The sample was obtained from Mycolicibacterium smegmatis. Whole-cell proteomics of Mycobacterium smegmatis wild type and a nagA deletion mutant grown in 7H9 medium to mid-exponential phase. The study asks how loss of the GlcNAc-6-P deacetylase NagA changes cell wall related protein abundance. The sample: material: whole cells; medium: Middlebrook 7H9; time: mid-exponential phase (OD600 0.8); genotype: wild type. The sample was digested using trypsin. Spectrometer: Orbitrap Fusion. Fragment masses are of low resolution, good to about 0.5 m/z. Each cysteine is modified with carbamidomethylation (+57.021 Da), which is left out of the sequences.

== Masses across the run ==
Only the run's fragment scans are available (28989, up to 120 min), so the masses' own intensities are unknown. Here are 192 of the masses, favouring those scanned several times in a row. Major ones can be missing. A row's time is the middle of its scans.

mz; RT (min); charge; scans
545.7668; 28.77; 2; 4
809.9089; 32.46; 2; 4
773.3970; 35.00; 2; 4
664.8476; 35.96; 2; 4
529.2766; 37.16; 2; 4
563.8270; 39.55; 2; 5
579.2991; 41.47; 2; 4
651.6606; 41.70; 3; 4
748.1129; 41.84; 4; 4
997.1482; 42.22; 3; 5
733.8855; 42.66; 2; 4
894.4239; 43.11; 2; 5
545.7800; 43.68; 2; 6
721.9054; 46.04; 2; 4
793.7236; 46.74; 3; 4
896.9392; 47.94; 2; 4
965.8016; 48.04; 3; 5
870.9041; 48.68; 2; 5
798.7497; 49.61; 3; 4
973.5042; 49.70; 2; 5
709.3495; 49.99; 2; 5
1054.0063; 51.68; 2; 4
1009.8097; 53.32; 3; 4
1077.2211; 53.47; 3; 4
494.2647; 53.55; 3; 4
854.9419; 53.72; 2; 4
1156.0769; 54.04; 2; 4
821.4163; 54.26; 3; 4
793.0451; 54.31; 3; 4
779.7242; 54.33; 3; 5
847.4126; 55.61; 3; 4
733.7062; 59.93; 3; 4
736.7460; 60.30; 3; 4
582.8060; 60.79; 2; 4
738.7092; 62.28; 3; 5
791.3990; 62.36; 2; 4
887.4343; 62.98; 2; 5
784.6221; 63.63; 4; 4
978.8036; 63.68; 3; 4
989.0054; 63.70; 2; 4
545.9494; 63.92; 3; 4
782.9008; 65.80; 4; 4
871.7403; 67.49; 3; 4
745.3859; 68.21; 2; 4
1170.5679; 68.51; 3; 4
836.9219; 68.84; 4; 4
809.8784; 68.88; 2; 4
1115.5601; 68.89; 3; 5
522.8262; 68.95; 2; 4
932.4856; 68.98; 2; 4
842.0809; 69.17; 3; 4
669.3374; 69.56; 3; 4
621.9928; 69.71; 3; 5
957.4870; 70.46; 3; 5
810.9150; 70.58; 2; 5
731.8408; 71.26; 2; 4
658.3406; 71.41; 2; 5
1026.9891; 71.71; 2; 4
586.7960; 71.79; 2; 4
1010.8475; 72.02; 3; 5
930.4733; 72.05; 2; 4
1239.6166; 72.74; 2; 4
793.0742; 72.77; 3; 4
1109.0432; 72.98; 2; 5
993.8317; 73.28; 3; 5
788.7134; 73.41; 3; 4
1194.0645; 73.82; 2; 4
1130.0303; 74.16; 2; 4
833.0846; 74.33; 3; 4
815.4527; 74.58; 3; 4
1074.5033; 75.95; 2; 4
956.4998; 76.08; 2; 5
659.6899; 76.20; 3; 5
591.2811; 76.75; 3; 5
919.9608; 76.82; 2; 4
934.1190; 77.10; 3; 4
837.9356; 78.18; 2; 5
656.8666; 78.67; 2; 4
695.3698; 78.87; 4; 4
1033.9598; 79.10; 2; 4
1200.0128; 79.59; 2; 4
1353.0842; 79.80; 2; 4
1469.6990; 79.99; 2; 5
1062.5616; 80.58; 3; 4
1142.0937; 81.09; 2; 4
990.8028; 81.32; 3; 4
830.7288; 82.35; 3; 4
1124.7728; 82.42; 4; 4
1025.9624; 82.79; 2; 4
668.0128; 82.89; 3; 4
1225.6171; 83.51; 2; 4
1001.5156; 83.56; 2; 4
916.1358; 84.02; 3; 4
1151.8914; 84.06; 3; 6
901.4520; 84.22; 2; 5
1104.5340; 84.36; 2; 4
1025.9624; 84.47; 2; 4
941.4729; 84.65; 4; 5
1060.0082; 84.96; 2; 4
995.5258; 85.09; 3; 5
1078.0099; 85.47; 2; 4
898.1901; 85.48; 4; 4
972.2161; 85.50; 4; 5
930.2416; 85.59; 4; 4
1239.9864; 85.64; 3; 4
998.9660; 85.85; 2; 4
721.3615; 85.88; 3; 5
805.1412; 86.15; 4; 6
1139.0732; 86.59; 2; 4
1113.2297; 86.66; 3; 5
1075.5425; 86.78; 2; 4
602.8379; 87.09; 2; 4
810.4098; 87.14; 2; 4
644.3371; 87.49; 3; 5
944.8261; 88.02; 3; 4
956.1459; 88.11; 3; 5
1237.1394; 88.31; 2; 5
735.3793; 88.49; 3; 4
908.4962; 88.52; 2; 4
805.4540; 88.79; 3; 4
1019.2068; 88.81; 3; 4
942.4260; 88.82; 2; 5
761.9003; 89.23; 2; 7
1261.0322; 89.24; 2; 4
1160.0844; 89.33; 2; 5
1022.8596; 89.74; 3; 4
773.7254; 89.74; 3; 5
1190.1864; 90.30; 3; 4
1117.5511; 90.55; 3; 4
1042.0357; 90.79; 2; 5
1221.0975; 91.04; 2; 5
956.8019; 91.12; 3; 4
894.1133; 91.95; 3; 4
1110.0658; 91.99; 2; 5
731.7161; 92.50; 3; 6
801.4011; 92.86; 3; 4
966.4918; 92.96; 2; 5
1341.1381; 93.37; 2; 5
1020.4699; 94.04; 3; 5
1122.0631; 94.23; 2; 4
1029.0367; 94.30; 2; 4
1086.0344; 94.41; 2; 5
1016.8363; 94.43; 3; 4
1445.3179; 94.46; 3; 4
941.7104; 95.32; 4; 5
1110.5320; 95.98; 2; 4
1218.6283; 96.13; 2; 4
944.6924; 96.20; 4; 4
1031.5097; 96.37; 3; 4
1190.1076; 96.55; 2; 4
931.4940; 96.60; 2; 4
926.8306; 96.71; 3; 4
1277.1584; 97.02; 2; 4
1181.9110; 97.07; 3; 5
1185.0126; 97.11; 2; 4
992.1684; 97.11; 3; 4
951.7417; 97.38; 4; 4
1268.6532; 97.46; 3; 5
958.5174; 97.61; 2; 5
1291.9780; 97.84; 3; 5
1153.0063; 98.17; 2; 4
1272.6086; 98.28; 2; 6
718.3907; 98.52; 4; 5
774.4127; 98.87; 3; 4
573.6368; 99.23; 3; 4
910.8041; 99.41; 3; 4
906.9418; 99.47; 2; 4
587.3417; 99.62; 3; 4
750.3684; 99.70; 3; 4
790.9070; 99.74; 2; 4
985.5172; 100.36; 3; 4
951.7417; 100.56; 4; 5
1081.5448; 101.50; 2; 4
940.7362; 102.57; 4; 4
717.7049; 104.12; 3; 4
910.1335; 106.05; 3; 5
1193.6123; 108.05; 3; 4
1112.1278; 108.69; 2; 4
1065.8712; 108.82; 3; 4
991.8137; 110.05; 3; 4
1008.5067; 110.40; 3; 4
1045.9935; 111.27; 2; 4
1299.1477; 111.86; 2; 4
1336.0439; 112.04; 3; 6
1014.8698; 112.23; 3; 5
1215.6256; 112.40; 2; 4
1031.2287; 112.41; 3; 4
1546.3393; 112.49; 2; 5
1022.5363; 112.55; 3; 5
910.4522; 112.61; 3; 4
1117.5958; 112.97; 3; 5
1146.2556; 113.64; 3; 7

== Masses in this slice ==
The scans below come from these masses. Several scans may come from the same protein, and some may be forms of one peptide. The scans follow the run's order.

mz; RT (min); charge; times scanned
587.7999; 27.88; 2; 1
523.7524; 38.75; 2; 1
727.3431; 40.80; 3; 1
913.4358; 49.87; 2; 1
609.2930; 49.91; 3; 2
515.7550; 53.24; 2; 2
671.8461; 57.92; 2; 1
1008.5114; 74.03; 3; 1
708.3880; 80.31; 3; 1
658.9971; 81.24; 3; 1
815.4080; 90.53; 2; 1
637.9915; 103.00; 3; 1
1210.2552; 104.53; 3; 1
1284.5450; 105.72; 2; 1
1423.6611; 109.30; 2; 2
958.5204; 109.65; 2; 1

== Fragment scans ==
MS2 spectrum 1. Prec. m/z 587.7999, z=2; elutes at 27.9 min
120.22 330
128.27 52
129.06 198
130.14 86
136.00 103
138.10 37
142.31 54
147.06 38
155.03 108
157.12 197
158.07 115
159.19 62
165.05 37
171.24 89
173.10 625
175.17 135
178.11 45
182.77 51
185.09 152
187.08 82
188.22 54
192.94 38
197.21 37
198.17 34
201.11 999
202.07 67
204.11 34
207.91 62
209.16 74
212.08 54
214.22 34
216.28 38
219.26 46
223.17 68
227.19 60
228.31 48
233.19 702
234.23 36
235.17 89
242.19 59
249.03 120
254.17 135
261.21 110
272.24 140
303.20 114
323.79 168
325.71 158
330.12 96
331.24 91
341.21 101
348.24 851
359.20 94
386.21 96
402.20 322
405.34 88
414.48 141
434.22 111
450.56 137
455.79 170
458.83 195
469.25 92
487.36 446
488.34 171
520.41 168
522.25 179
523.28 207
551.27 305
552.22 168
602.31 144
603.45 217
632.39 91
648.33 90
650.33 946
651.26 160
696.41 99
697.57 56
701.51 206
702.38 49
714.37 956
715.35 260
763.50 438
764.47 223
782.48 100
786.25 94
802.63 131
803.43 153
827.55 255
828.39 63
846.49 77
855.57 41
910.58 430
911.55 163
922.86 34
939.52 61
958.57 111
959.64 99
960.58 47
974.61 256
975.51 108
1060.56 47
Possible peptides: {"AEFIYTM[Oxidation]RK": "high, 99%"}
From: Energy-dependent translational throttle protein EttA (ettA, I7FI28)
Fragment ions: y1 = 147.06, y2 = 303.20, y4 = 551.27, y5 = 714.37, y6 = 827.55, y6++ = 414.48, y7 = 974.61, b2 = 201.11, b3 = 348.24, y1-H2O = 129.06, y5-H2O = 696.41, b3-H2O = 330.12, a2 = 173.10, immonium F = 120.22, immonium Y = 136.00, y5-H2O M+1 = 697.57, y5 M+1 = 715.35, y6 M+1 = 828.39, y7 M+1 = 975.51

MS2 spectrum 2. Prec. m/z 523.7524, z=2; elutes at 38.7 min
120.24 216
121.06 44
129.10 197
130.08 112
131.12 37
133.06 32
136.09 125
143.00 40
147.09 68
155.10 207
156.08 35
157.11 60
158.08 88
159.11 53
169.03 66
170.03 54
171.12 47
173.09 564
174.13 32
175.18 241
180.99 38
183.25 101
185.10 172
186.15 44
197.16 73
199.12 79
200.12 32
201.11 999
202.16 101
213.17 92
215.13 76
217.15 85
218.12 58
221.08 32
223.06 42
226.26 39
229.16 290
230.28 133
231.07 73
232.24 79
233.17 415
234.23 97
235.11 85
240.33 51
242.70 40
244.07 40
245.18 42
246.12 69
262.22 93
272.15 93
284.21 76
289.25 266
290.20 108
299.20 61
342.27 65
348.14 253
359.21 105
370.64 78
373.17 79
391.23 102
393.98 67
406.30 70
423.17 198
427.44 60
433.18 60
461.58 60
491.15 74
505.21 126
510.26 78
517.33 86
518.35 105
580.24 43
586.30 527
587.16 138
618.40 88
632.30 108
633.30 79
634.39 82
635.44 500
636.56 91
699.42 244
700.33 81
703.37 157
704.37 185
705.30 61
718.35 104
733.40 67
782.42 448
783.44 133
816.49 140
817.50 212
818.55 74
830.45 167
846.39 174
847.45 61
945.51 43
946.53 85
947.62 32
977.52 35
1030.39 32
Against scan 1, the neutral mass is about 128.10 Da lighter. Shared peaks include scan 1's b2 and b3. Shifted by that mass: scan 1's y2 to 175.18 (y1 here), y4 to 423.17 (y3 here), y5 to 586.30 (y4 here), y6 to 699.42 (y5 here), y7 to 846.39 (y6 here).
Possible peptides: {"AEFIYTM[Oxidation]R": "high, 99%"}
From: Energy-dependent translational throttle protein EttA (ettA, I7FI28)
Fragment ions: y1 = 175.18, y3 = 423.17, y4 = 586.30, y5 = 699.42, y6 = 846.39, b2 = 201.11, b3 = 348.14, y1-H2O = 157.11, y1-NH3 = 158.08, a2 = 173.09, immonium F = 120.24, immonium Y = 136.09, y4 M+1 = 587.16, y5 M+1 = 700.33, y6 M+1 = 847.45

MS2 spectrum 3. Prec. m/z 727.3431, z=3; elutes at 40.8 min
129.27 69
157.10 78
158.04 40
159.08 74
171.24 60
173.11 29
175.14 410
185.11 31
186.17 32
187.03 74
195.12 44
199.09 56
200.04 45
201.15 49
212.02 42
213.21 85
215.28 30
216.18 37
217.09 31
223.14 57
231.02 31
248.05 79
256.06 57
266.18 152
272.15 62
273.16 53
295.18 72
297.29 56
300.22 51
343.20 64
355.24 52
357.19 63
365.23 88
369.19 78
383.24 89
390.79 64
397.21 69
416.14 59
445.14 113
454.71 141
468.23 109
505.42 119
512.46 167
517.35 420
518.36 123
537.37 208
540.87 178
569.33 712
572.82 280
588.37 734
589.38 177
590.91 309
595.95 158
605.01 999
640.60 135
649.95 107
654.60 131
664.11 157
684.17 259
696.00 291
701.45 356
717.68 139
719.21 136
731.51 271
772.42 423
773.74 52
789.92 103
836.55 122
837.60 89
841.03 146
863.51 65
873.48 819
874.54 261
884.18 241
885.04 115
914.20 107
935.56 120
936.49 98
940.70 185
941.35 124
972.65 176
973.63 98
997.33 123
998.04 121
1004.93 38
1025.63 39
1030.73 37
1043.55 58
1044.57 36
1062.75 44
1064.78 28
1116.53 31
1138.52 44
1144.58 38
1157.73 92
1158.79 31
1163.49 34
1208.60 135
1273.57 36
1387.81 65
Possible peptides: {"AGHGSM[Oxidation]VHDDNAVTAIAGAVDR": "high, 99%"}
From: Peptidase M20 (MSMEG_4200, A0QZZ1)
Fragment ions: y1 = 175.14, y3++ = 195.12, y5 = 517.35, y6 = 588.37, y7 = 701.45, y8 = 772.42, y9 = 873.48, y10 = 972.65, y11 = 1043.55, y12 = 1157.73, y14 = 1387.81, y17+++ = 590.91, b3 = 266.18, b8++ = 397.21, b9++ = 454.71, b10++ = 512.46, b11++ = 569.33, b12 = 1208.60, b12++ = 605.01, b13++ = 654.60, y2-H2O = 272.15, y11-H2O = 1025.63, b12-H2O++ = 595.95, b14-H2O++ = 696.00, b15-H2O++ = 731.51, y5 M+1 = 518.36, y6 M+1 = 589.38, y9 M+1 = 874.54, y10 M+1 = 973.63, y11 M+1 = 1044.57, y12 M+1 = 1158.79

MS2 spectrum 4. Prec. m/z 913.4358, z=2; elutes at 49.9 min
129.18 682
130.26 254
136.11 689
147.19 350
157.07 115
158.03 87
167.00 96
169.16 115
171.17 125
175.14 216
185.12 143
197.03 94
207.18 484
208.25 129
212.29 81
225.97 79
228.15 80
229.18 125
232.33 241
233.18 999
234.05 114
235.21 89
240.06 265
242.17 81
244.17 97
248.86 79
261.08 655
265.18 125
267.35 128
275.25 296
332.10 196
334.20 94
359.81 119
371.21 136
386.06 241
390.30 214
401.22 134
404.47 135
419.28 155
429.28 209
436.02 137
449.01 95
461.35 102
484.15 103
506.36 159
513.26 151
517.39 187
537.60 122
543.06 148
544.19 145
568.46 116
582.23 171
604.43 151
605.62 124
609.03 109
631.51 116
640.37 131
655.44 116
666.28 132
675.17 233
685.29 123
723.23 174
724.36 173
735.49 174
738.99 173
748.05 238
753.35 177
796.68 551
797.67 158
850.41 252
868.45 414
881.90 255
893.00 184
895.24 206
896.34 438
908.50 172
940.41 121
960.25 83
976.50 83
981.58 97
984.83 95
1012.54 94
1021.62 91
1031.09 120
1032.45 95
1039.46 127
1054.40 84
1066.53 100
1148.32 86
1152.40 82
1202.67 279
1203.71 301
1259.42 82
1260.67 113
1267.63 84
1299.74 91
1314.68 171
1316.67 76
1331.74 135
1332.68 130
Possible peptides: {"AYPYEGNYSTYLEKK": "high, 99%"}
From: Energy-dependent translational throttle protein EttA (ettA, I7FI28)
Fragment ions: y1 = 147.19, y2 = 275.25, y4 = 517.39, y7 = 868.45, y10 = 1202.67, y11 = 1331.74, y12++ = 748.05, y13++ = 796.68, b3 = 332.10, y1-H2O = 129.18, y11-NH3 = 1314.68, b8-H2O = 940.41, a2 = 207.18, immonium Y = 136.11, y11 M+1 = 1332.68

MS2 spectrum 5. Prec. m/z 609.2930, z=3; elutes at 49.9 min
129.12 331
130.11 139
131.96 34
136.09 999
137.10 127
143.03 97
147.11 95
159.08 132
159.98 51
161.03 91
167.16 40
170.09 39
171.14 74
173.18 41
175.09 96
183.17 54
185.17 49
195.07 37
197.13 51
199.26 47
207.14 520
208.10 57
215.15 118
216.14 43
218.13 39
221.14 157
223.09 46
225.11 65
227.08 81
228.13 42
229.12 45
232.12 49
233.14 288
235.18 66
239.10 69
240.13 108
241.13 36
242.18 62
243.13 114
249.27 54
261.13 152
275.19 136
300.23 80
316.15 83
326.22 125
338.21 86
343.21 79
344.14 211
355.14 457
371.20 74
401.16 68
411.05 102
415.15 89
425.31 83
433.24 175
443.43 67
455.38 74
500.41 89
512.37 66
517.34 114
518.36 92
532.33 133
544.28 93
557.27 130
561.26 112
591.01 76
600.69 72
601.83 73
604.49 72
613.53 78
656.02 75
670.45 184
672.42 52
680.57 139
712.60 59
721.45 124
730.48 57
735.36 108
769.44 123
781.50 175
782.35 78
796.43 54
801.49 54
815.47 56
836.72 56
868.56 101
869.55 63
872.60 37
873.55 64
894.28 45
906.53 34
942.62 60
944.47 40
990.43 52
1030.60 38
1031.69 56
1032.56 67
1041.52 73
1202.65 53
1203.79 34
The same neutral mass as scan 4, at another charge and at about the same time. Recurring here: that scan's y1, y2, y4, y7, y10 and y13++.
Possible peptides: {"AYPYEGNYSTYLEKK": "high, 99%"}
From: Energy-dependent translational throttle protein EttA (ettA, I7FI28)
Fragment ions: y1 = 147.11, y2 = 275.19, y4 = 517.34, y5 = 680.57, y6 = 781.50, y7 = 868.56, y8 = 1031.69, y10 = 1202.65, y10++ = 601.83, y13++ = 796.43, b2 = 235.18, y1-H2O = 129.12, y4-NH3 = 500.41, a2 = 207.14, immonium Y = 136.09, y6 M+1 = 782.35, y7 M+1 = 869.55, y10 M+1 = 1203.79

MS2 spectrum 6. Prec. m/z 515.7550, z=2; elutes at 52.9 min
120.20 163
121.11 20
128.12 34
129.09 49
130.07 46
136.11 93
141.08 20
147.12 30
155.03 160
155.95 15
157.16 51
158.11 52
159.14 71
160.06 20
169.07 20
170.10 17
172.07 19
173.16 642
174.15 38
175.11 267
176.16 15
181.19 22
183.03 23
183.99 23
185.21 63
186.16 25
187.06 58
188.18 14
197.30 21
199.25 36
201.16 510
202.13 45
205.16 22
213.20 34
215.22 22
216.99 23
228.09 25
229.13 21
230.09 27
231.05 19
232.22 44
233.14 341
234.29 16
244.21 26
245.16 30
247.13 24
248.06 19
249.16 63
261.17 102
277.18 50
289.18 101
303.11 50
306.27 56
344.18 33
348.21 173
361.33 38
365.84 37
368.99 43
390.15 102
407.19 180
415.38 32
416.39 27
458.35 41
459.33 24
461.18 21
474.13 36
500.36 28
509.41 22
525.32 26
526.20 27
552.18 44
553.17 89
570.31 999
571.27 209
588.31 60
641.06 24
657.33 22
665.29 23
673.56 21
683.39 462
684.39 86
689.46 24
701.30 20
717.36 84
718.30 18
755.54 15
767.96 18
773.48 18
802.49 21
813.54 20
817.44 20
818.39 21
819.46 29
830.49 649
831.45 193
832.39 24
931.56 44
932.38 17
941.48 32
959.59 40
Against scan 2, this peptide measures about 15.99 Da lighter. Shared peaks include that scan's b2, b3 and y1. Moved by the same mass: that scan's y3 to 407.19, y4 to 570.31, y5 to 683.39, y6 to 830.49.
Possible peptides: {"AEFIYTMR": "high, 99%"}
From: Energy-dependent translational throttle protein EttA (ettA, I7FI28)
Fragment ions: y1 = 175.11, y2 = 306.27, y3 = 407.19, y4 = 570.31, y5 = 683.39, y6 = 830.49, y7 = 959.59, b2 = 201.16, b3 = 348.21, b4 = 461.18, y1-H2O = 157.16, y1-NH3 = 158.11, y2-NH3 = 289.18, y3-NH3 = 390.15, y7-H2O = 941.48, b2-H2O = 183.03, a2 = 173.16, immonium F = 120.20, immonium Y = 136.11, y4 M+1 = 571.27, y5 M+1 = 684.39, y6 M+1 = 831.45

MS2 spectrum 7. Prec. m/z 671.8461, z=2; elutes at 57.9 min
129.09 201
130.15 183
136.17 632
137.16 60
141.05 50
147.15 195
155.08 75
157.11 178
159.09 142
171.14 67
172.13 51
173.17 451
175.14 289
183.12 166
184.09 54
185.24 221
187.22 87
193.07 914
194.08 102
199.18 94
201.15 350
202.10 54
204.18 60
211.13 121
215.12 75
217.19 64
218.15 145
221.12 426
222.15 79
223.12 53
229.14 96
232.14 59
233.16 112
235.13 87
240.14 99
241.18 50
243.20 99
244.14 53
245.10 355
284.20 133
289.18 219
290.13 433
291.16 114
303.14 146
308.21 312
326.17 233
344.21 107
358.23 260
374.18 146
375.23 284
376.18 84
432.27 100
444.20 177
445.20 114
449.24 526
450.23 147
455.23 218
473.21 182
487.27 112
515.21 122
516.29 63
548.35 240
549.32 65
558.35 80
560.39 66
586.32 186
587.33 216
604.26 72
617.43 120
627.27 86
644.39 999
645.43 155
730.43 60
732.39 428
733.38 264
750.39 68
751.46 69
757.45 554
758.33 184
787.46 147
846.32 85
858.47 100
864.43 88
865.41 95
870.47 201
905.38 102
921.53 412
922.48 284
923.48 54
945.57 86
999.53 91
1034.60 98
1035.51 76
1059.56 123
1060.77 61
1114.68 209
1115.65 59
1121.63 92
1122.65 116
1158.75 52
Possible peptides: {"EVDELIGPDVTR": "high, 99%"}
From: Peptidase M20 (MSMEG_4200, A0QZZ1)
Fragment ions: y1 = 175.14, y3 = 375.23, y5 = 587.33, y6 = 644.39, y7 = 757.45, y8 = 870.47, y9 = 999.53, y10 = 1114.68, b2 = 229.14, b3 = 344.21, b4 = 473.21, b5 = 586.32, y1-H2O = 157.11, y3-NH3 = 358.23, b2-H2O = 211.13, b3-H2O = 326.17, b4-H2O = 455.23, a2 = 201.15, y3 M+1 = 376.18, y6 M+1 = 645.43, y7 M+1 = 758.33, y10 M+1 = 1115.65

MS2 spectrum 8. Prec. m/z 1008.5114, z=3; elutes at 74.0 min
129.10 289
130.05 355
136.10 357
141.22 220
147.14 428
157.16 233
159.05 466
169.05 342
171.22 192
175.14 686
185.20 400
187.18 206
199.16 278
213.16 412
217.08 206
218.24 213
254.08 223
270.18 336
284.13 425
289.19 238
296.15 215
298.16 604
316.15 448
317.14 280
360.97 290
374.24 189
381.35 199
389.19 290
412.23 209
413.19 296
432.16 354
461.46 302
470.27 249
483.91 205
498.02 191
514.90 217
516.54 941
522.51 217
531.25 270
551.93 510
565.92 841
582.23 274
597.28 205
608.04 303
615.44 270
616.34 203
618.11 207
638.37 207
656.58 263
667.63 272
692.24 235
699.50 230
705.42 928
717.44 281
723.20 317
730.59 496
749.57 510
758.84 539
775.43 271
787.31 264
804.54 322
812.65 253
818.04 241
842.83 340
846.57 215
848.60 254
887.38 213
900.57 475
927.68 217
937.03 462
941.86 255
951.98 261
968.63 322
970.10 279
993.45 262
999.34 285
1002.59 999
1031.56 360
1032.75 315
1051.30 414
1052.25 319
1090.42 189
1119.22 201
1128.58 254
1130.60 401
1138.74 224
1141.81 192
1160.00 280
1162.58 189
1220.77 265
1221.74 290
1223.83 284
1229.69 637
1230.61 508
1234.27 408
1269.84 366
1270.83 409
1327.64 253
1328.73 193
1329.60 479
Possible peptides: {"GALMVHGHLDVVPAEPADWSVHPFSGAVK": "high, 99%"}
From: Peptidase M20 (MSMEG_4200, A0QZZ1)
Fragment ions: y1 = 147.14, y4 = 374.24, y5 = 461.46, y7 = 705.42, y10++ = 514.90, y11++ = 608.04, y12 = 1329.60, y14++ = 749.57, b2 = 129.10, b10 = 1031.56, b10++ = 516.54, b11 = 1130.60, b12 = 1229.69, b12++ = 615.44, b14++ = 699.50, b16++ = 812.65, b22++ = 1160.00, a7 = 638.37, a8 = 775.43, b11++ or b17+++ = 565.92, precursor-H2O+++ = 1002.59, immonium W = 159.05, b12 M+1 = 1230.61

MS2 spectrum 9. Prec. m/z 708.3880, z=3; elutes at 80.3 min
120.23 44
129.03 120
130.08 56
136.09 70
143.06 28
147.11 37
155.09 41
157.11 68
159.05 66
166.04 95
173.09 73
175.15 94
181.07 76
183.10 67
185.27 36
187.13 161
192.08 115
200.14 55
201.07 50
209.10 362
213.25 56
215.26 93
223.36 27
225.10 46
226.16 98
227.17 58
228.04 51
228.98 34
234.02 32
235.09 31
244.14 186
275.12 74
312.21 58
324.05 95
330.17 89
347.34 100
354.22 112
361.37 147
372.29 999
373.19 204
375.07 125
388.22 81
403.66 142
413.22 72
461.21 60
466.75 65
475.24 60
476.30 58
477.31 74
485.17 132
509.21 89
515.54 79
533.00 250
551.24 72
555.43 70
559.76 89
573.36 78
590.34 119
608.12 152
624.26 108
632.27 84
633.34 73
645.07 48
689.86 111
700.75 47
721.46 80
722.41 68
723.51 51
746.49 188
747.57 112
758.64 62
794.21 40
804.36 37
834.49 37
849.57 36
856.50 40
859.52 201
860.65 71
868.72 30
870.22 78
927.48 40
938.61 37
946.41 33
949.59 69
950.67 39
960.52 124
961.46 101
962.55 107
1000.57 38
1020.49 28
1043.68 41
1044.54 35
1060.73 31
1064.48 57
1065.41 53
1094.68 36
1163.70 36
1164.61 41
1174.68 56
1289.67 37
Possible peptides: {"AHGDKVILDDVTLNFLPGAK": "high, 99%"}
From: Energy-dependent translational throttle protein EttA (ettA, I7FI28)
Fragment ions: y1 = 147.11, y3 = 275.12, y4 = 372.29, y5 = 485.17, y6 = 632.27, y8 = 859.52, y9 = 960.52, y11 = 1174.68, y12 = 1289.67, y14++ = 758.64, b2 = 209.10, b5 = 509.21, b6 = 608.12, b7 = 721.46, b7++ = 361.37, b8 = 834.49, b9 = 949.59, b10 = 1064.48, b10++ = 533.00, b11 = 1163.70, b13++ = 689.86, y1-H2O = 129.03, y2-H2O = 200.14, y4-H2O = 354.22, b6-H2O = 590.34, a2 = 181.07, b12-NH3++ or b12-H2O++ = 624.26, y7 or b14++ = 746.49, immonium F = 120.23, y4 M+1 = 373.19, y8 M+1 = 860.65, b9 M+1 = 950.67

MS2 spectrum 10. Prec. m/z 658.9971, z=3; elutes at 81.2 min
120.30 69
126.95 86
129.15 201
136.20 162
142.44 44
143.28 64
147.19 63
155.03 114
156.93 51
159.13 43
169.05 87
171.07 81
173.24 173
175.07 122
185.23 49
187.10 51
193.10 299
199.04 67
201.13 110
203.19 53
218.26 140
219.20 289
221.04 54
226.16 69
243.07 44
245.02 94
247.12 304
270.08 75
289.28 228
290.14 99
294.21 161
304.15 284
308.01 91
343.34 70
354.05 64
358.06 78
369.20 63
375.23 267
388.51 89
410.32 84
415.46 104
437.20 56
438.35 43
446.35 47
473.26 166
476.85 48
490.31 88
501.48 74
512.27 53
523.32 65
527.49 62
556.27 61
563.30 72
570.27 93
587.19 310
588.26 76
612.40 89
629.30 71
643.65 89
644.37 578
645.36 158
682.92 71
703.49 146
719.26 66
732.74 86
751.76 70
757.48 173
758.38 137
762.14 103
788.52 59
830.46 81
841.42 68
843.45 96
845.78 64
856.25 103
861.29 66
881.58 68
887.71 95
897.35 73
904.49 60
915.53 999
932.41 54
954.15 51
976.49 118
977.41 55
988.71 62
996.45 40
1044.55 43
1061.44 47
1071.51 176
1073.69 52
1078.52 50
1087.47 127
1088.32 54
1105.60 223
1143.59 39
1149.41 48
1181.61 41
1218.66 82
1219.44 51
Relative to scan 7, the neutral mass is about 632.29 Da heavier. The peaks in common include that scan's y1, y3, y5, y6 and y7. Moved by the same mass: scan 7's b3 to 976.49 (b8 here), b4 to 1105.60 (b9 here), b5 to 1218.66 (b10 here).
Possible peptides: {"EAFEREVDELIGPDVTR": "high, 99%"}
From: Peptidase M20 (MSMEG_4200, A0QZZ1)
Fragment ions: y1 = 175.07, y3 = 375.23, y4 = 490.31, y5 = 587.19, y5++ = 294.21, y6 = 644.37, y7 = 757.48, b2 = 201.13, b8 = 976.49, b9 = 1105.60, b10 = 1218.66, y4-NH3 = 473.26, y5-NH3 = 570.27, b7-H2O = 843.45, b9-H2O = 1087.47, y5 M+1 = 588.26, y6 M+1 = 645.36, b8 M+1 = 977.41, b9-H2O M+1 = 1088.32

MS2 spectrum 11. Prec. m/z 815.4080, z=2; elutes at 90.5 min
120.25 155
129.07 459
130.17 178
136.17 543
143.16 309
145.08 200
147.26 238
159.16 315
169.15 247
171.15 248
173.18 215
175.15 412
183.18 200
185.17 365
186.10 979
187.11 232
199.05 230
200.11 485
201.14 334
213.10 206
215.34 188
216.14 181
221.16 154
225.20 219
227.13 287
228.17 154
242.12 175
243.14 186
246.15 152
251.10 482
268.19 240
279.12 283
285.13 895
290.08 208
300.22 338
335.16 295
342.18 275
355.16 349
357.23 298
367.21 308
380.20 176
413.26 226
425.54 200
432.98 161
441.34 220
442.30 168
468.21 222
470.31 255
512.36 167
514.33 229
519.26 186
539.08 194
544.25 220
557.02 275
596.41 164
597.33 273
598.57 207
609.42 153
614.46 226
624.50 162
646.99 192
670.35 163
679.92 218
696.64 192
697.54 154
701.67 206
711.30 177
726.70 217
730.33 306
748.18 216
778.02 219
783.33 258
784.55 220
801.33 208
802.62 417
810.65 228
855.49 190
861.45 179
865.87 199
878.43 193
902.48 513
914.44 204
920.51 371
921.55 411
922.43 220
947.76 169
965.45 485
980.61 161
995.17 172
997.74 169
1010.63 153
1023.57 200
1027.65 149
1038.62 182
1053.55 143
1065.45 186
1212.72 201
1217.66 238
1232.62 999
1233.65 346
Possible peptides: {"ANVIPAVAEAMIDCR": "high, 99%"}
From: Peptidase M20 (MSMEG_4200, A0QZZ1)
Fragment ions: y1 = 175.15, y2 = 335.16, y8 = 965.45, y11 = 1232.62, b2 = 186.10, b3 = 285.13, b2-NH3 = 169.15, b3-NH3 = 268.19, b4-H2O = 380.20, y11 M+1 = 1233.65

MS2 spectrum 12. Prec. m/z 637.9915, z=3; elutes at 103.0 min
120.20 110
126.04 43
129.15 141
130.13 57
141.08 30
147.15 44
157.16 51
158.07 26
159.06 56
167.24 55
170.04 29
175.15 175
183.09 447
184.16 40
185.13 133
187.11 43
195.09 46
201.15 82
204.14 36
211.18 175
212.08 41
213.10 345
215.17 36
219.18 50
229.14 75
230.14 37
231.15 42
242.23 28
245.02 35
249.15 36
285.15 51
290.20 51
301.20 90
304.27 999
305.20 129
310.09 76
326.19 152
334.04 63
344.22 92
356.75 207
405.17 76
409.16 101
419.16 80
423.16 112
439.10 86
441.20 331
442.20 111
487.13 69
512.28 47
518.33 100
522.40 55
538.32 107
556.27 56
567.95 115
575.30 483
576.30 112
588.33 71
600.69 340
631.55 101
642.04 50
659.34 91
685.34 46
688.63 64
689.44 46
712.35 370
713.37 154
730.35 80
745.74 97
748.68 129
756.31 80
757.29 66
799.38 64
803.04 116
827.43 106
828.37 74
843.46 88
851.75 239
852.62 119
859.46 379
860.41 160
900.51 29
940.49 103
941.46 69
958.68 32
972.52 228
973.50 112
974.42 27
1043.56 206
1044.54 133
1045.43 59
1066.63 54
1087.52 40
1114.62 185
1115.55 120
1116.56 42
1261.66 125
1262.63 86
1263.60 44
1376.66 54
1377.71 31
Possible peptides: {"LPPDLDFAALFHGVDER": "high, 99%"}
From: Peptidase M20 (MSMEG_4200, A0QZZ1)
Fragment ions: y1 = 175.15, y2 = 304.27, y3 = 419.16, y4 = 518.33, y5 = 575.30, y6 = 712.35, y6++ = 356.75, y7 = 859.46, y8 = 972.52, y9 = 1043.56, y9++ = 522.40, y10 = 1114.62, y11 = 1261.66, y11++ = 631.55, y12 = 1376.66, y13++ = 745.74, y14++ = 803.04, y15++ = 851.75, y15+++ = 567.95, b2 = 211.18, b4 = 423.16, b6++ = 326.19, b9 = 940.49, y1-H2O = 157.16, b3-H2O = 290.20, b4-H2O = 405.17, a2 = 183.09, b11++ or y16+++ = 600.69, immonium F = 120.20, y5 M+1 = 576.30, y6 M+1 = 713.37, y7 M+1 = 860.41, b9 M+1 = 941.46, y8 M+1 = 973.50, y9 M+1 = 1044.54, y10 M+1 = 1115.55, y11 M+1 = 1262.63, y12 M+1 = 1377.71

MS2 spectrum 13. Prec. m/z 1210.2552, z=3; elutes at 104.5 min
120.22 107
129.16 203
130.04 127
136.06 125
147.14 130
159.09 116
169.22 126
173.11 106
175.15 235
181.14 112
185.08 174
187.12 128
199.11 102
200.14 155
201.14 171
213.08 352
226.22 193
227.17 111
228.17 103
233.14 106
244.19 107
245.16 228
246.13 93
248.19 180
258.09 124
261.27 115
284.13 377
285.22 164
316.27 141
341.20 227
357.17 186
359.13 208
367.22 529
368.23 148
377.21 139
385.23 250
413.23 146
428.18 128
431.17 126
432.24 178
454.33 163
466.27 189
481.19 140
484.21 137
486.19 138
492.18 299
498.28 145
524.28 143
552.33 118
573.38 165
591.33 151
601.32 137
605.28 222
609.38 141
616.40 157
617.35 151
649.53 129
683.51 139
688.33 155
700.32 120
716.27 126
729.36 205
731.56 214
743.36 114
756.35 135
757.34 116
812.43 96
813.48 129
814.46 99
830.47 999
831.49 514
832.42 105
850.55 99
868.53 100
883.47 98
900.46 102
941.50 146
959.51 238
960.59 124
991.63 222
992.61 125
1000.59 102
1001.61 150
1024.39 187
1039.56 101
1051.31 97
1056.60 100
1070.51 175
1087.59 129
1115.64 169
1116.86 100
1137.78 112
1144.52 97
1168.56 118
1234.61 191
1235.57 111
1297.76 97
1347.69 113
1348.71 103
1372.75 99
Possible peptides: {"IMAGLDQPNNGDAFLAPDATVGILM[Oxidation]QEPQLDETK": "high, 99%"}
From: Energy-dependent translational throttle protein EttA (ettA, I7FI28)
Fragment ions: y1 = 147.14, y2 = 248.19, y3 = 377.21, y4 = 492.18, y5 = 605.28, y6++ = 367.22, y7 = 830.47, y8 = 959.51, y9 = 1087.59, y10 = 1234.61, y11 = 1347.69, b2 = 245.16, b3 = 316.27, b6 = 601.32, b7 = 729.36, b21++ = 1056.60, y1-H2O = 129.16, y7-H2O = 812.43, y8-H2O = 941.50, y9-NH3 = 1070.51, immonium F = 120.22, y7 M+1 = 831.49, y8 M+1 = 960.59, y10 M+1 = 1235.57, y11 M+1 = 1348.71

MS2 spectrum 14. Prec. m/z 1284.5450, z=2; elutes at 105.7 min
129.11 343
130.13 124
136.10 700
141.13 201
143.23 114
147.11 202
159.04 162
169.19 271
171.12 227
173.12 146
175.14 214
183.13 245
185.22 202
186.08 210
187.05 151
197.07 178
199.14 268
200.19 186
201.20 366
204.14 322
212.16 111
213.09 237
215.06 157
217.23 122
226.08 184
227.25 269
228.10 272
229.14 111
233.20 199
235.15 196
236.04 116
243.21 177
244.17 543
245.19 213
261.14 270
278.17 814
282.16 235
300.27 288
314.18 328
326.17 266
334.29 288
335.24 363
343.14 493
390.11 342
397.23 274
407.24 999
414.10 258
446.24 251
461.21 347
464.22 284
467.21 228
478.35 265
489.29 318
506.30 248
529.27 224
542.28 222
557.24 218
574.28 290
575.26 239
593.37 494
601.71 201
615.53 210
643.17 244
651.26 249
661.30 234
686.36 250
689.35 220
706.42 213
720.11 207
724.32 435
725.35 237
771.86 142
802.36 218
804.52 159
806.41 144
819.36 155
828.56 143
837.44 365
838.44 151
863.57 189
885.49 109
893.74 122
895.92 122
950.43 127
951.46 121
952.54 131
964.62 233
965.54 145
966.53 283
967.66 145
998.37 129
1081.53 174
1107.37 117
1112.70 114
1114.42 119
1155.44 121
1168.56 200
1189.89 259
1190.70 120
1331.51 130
Possible peptides: {"YNEVAELMATDYSDELMEEMGK": "high, 99%"}
From: Energy-dependent translational throttle protein EttA (ettA, I7FI28)
Fragment ions: y1 = 147.11, y2 = 204.14, y3 = 335.24, y4 = 464.22, y5 = 593.37, y6 = 724.32, y7 = 837.44, y8 = 966.53, y9 = 1081.53, y10 = 1168.56, y11 = 1331.51, b2 = 278.17, b3 = 407.24, b4 = 506.30, b6 = 706.42, b7 = 819.36, b8 = 950.43, y1-H2O = 129.11, y4-H2O = 446.24, b2-NH3 = 261.14, b3-NH3 = 390.11, b4-NH3 = 489.29, b6-NH3 = 689.35, b7-NH3 = 802.36, a4 = 478.35, y6 M+1 = 725.35, y7 M+1 = 838.44, y8 M+1 = 967.66

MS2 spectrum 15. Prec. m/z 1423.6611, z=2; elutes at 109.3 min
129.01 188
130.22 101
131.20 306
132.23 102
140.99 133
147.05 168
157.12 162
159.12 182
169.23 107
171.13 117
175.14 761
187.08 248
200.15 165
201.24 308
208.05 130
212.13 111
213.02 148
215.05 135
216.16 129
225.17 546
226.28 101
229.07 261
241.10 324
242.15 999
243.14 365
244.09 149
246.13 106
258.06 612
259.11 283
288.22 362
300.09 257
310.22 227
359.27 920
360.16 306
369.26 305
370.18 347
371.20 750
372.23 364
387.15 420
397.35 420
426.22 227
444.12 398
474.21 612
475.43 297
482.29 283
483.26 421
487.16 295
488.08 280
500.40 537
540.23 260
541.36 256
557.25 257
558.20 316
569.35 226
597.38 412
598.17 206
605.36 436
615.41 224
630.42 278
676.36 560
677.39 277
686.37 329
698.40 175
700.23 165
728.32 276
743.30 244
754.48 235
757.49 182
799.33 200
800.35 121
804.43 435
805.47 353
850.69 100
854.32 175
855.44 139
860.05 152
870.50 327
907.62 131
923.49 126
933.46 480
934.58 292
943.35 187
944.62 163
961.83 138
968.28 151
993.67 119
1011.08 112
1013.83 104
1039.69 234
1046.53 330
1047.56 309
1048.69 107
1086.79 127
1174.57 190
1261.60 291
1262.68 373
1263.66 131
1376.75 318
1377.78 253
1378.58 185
Possible peptides: {"LQEELDAADAWDIDSQLEQAMDALR": "high, 99%"}
From: Energy-dependent translational throttle protein EttA (ettA, I7FI28)
Fragment ions: y1 = 175.14, y2 = 288.22, y3 = 359.27, y4 = 474.21, y5 = 605.36, y6 = 676.36, y7 = 804.43, y8 = 933.46, y9 = 1046.53, y10 = 1174.57, y11 = 1261.60, y12 = 1376.75, b2 = 242.15, b3 = 371.20, b4 = 500.40, b6 = 728.32, b7 = 799.33, b8 = 870.50, y1-H2O = 157.12, b2-NH3 = 225.17, b4-H2O = 482.29, b4-NH3 = 483.26, immonium W = 159.12, y3 M+1 = 360.16, y6 M+1 = 677.39, b7 M+1 = 800.35, y8 M+1 = 934.58, y12 M+1 = 1377.78

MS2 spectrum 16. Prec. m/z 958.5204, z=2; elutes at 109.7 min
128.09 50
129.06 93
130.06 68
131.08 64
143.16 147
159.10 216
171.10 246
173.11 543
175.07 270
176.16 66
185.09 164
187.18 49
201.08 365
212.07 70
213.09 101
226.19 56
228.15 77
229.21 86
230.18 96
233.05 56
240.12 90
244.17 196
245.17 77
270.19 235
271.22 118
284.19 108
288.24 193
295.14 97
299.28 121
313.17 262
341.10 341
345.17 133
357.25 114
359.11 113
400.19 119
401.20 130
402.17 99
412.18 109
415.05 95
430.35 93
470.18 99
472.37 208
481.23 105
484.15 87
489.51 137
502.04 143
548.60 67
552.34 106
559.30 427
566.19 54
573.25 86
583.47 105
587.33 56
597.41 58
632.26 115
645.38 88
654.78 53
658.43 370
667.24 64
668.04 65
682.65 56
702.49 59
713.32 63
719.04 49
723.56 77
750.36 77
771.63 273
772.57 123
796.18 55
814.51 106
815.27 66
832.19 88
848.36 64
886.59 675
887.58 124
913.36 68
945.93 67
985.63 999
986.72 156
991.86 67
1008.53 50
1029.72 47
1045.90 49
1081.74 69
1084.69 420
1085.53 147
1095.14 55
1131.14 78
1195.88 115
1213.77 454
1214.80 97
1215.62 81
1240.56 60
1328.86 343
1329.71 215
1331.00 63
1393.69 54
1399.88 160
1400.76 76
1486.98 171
Possible peptides: {"TVSAASADEVVDLVSALIR": "high, 99%"}
From: Peptidase M20 (MSMEG_4200, A0QZZ1)
Fragment ions: y1 = 175.07, y3 = 401.20, y4 = 472.37, y5 = 559.30, y6 = 658.43, y7 = 771.63, y8 = 886.59, y9 = 985.63, y10 = 1084.69, y11 = 1213.77, y12 = 1328.86, y13 = 1399.88, y14 = 1486.98, b2 = 201.08, b4 = 359.11, b5 = 430.35, b4-H2O = 341.10, b5-H2O = 412.18, b13-H2O = 1240.56, a2 = 173.11, b3-H2O or y2-H2O = 270.19, b3 or y2 = 288.24, y7 M+1 = 772.57, y8 M+1 = 887.58, y9 M+1 = 986.72, y10 M+1 = 1085.53, y11 M+1 = 1214.80, y12 M+1 = 1329.71, y13 M+1 = 1400.76

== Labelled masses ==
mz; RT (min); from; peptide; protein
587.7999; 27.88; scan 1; AEFIYTM[Oxidation]RK; ettA
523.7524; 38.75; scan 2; AEFIYTM[Oxidation]R; ettA
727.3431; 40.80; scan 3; AGHGSM[Oxidation]VHDDNAVTAIAGAVDR; Peptidase M20 (A0QZZ1)
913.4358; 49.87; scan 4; AYPYEGNYSTYLEKK; ettA
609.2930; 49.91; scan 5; AYPYEGNYSTYLEKK; ettA
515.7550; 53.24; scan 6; AEFIYTMR; ettA
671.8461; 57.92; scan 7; EVDELIGPDVTR; Peptidase M20 (A0QZZ1)
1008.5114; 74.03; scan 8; GALMVHGHLDVVPAEPADWSVHPFSGAVK; Peptidase M20 (A0QZZ1)
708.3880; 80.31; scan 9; AHGDKVILDDVTLNFLPGAK; ettA
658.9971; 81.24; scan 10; EAFEREVDELIGPDVTR; Peptidase M20 (A0QZZ1)
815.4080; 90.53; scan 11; ANVIPAVAEAMIDCR; Peptidase M20 (A0QZZ1)
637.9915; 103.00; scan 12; LPPDLDFAALFHGVDER; Peptidase M20 (A0QZZ1)
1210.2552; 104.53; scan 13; IMAGLDQPNNGDAFLAPDATVGILM[Oxidation]QEPQLDETK; ettA
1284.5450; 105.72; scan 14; YNEVAELMATDYSDELMEEMGK; ettA
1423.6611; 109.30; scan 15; LQEELDAADAWDIDSQLEQAMDALR; ettA
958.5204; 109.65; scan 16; TVSAASADEVVDLVSALIR; Peptidase M20 (A0QZZ1)

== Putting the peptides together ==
- Scans 1, 2, 4, 5, 6, 9, 13, 14 and 15: 7 peptides of Energy-dependent translational throttle protein EttA (ettA, I7FI28). These scans cover residues 2-10, 14-33, 50-83, 102-148 and 233-247 of its 557 residues.
- Scans 3, 7, 8, 10, 11, 12 and 16: 7 peptides of Peptidase M20 (MSMEG_4200, A0QZZ1). These scans cover residues 2-20, 78-106, 218-239, 308-322, 329-345 and 408-424 of its 444 residues.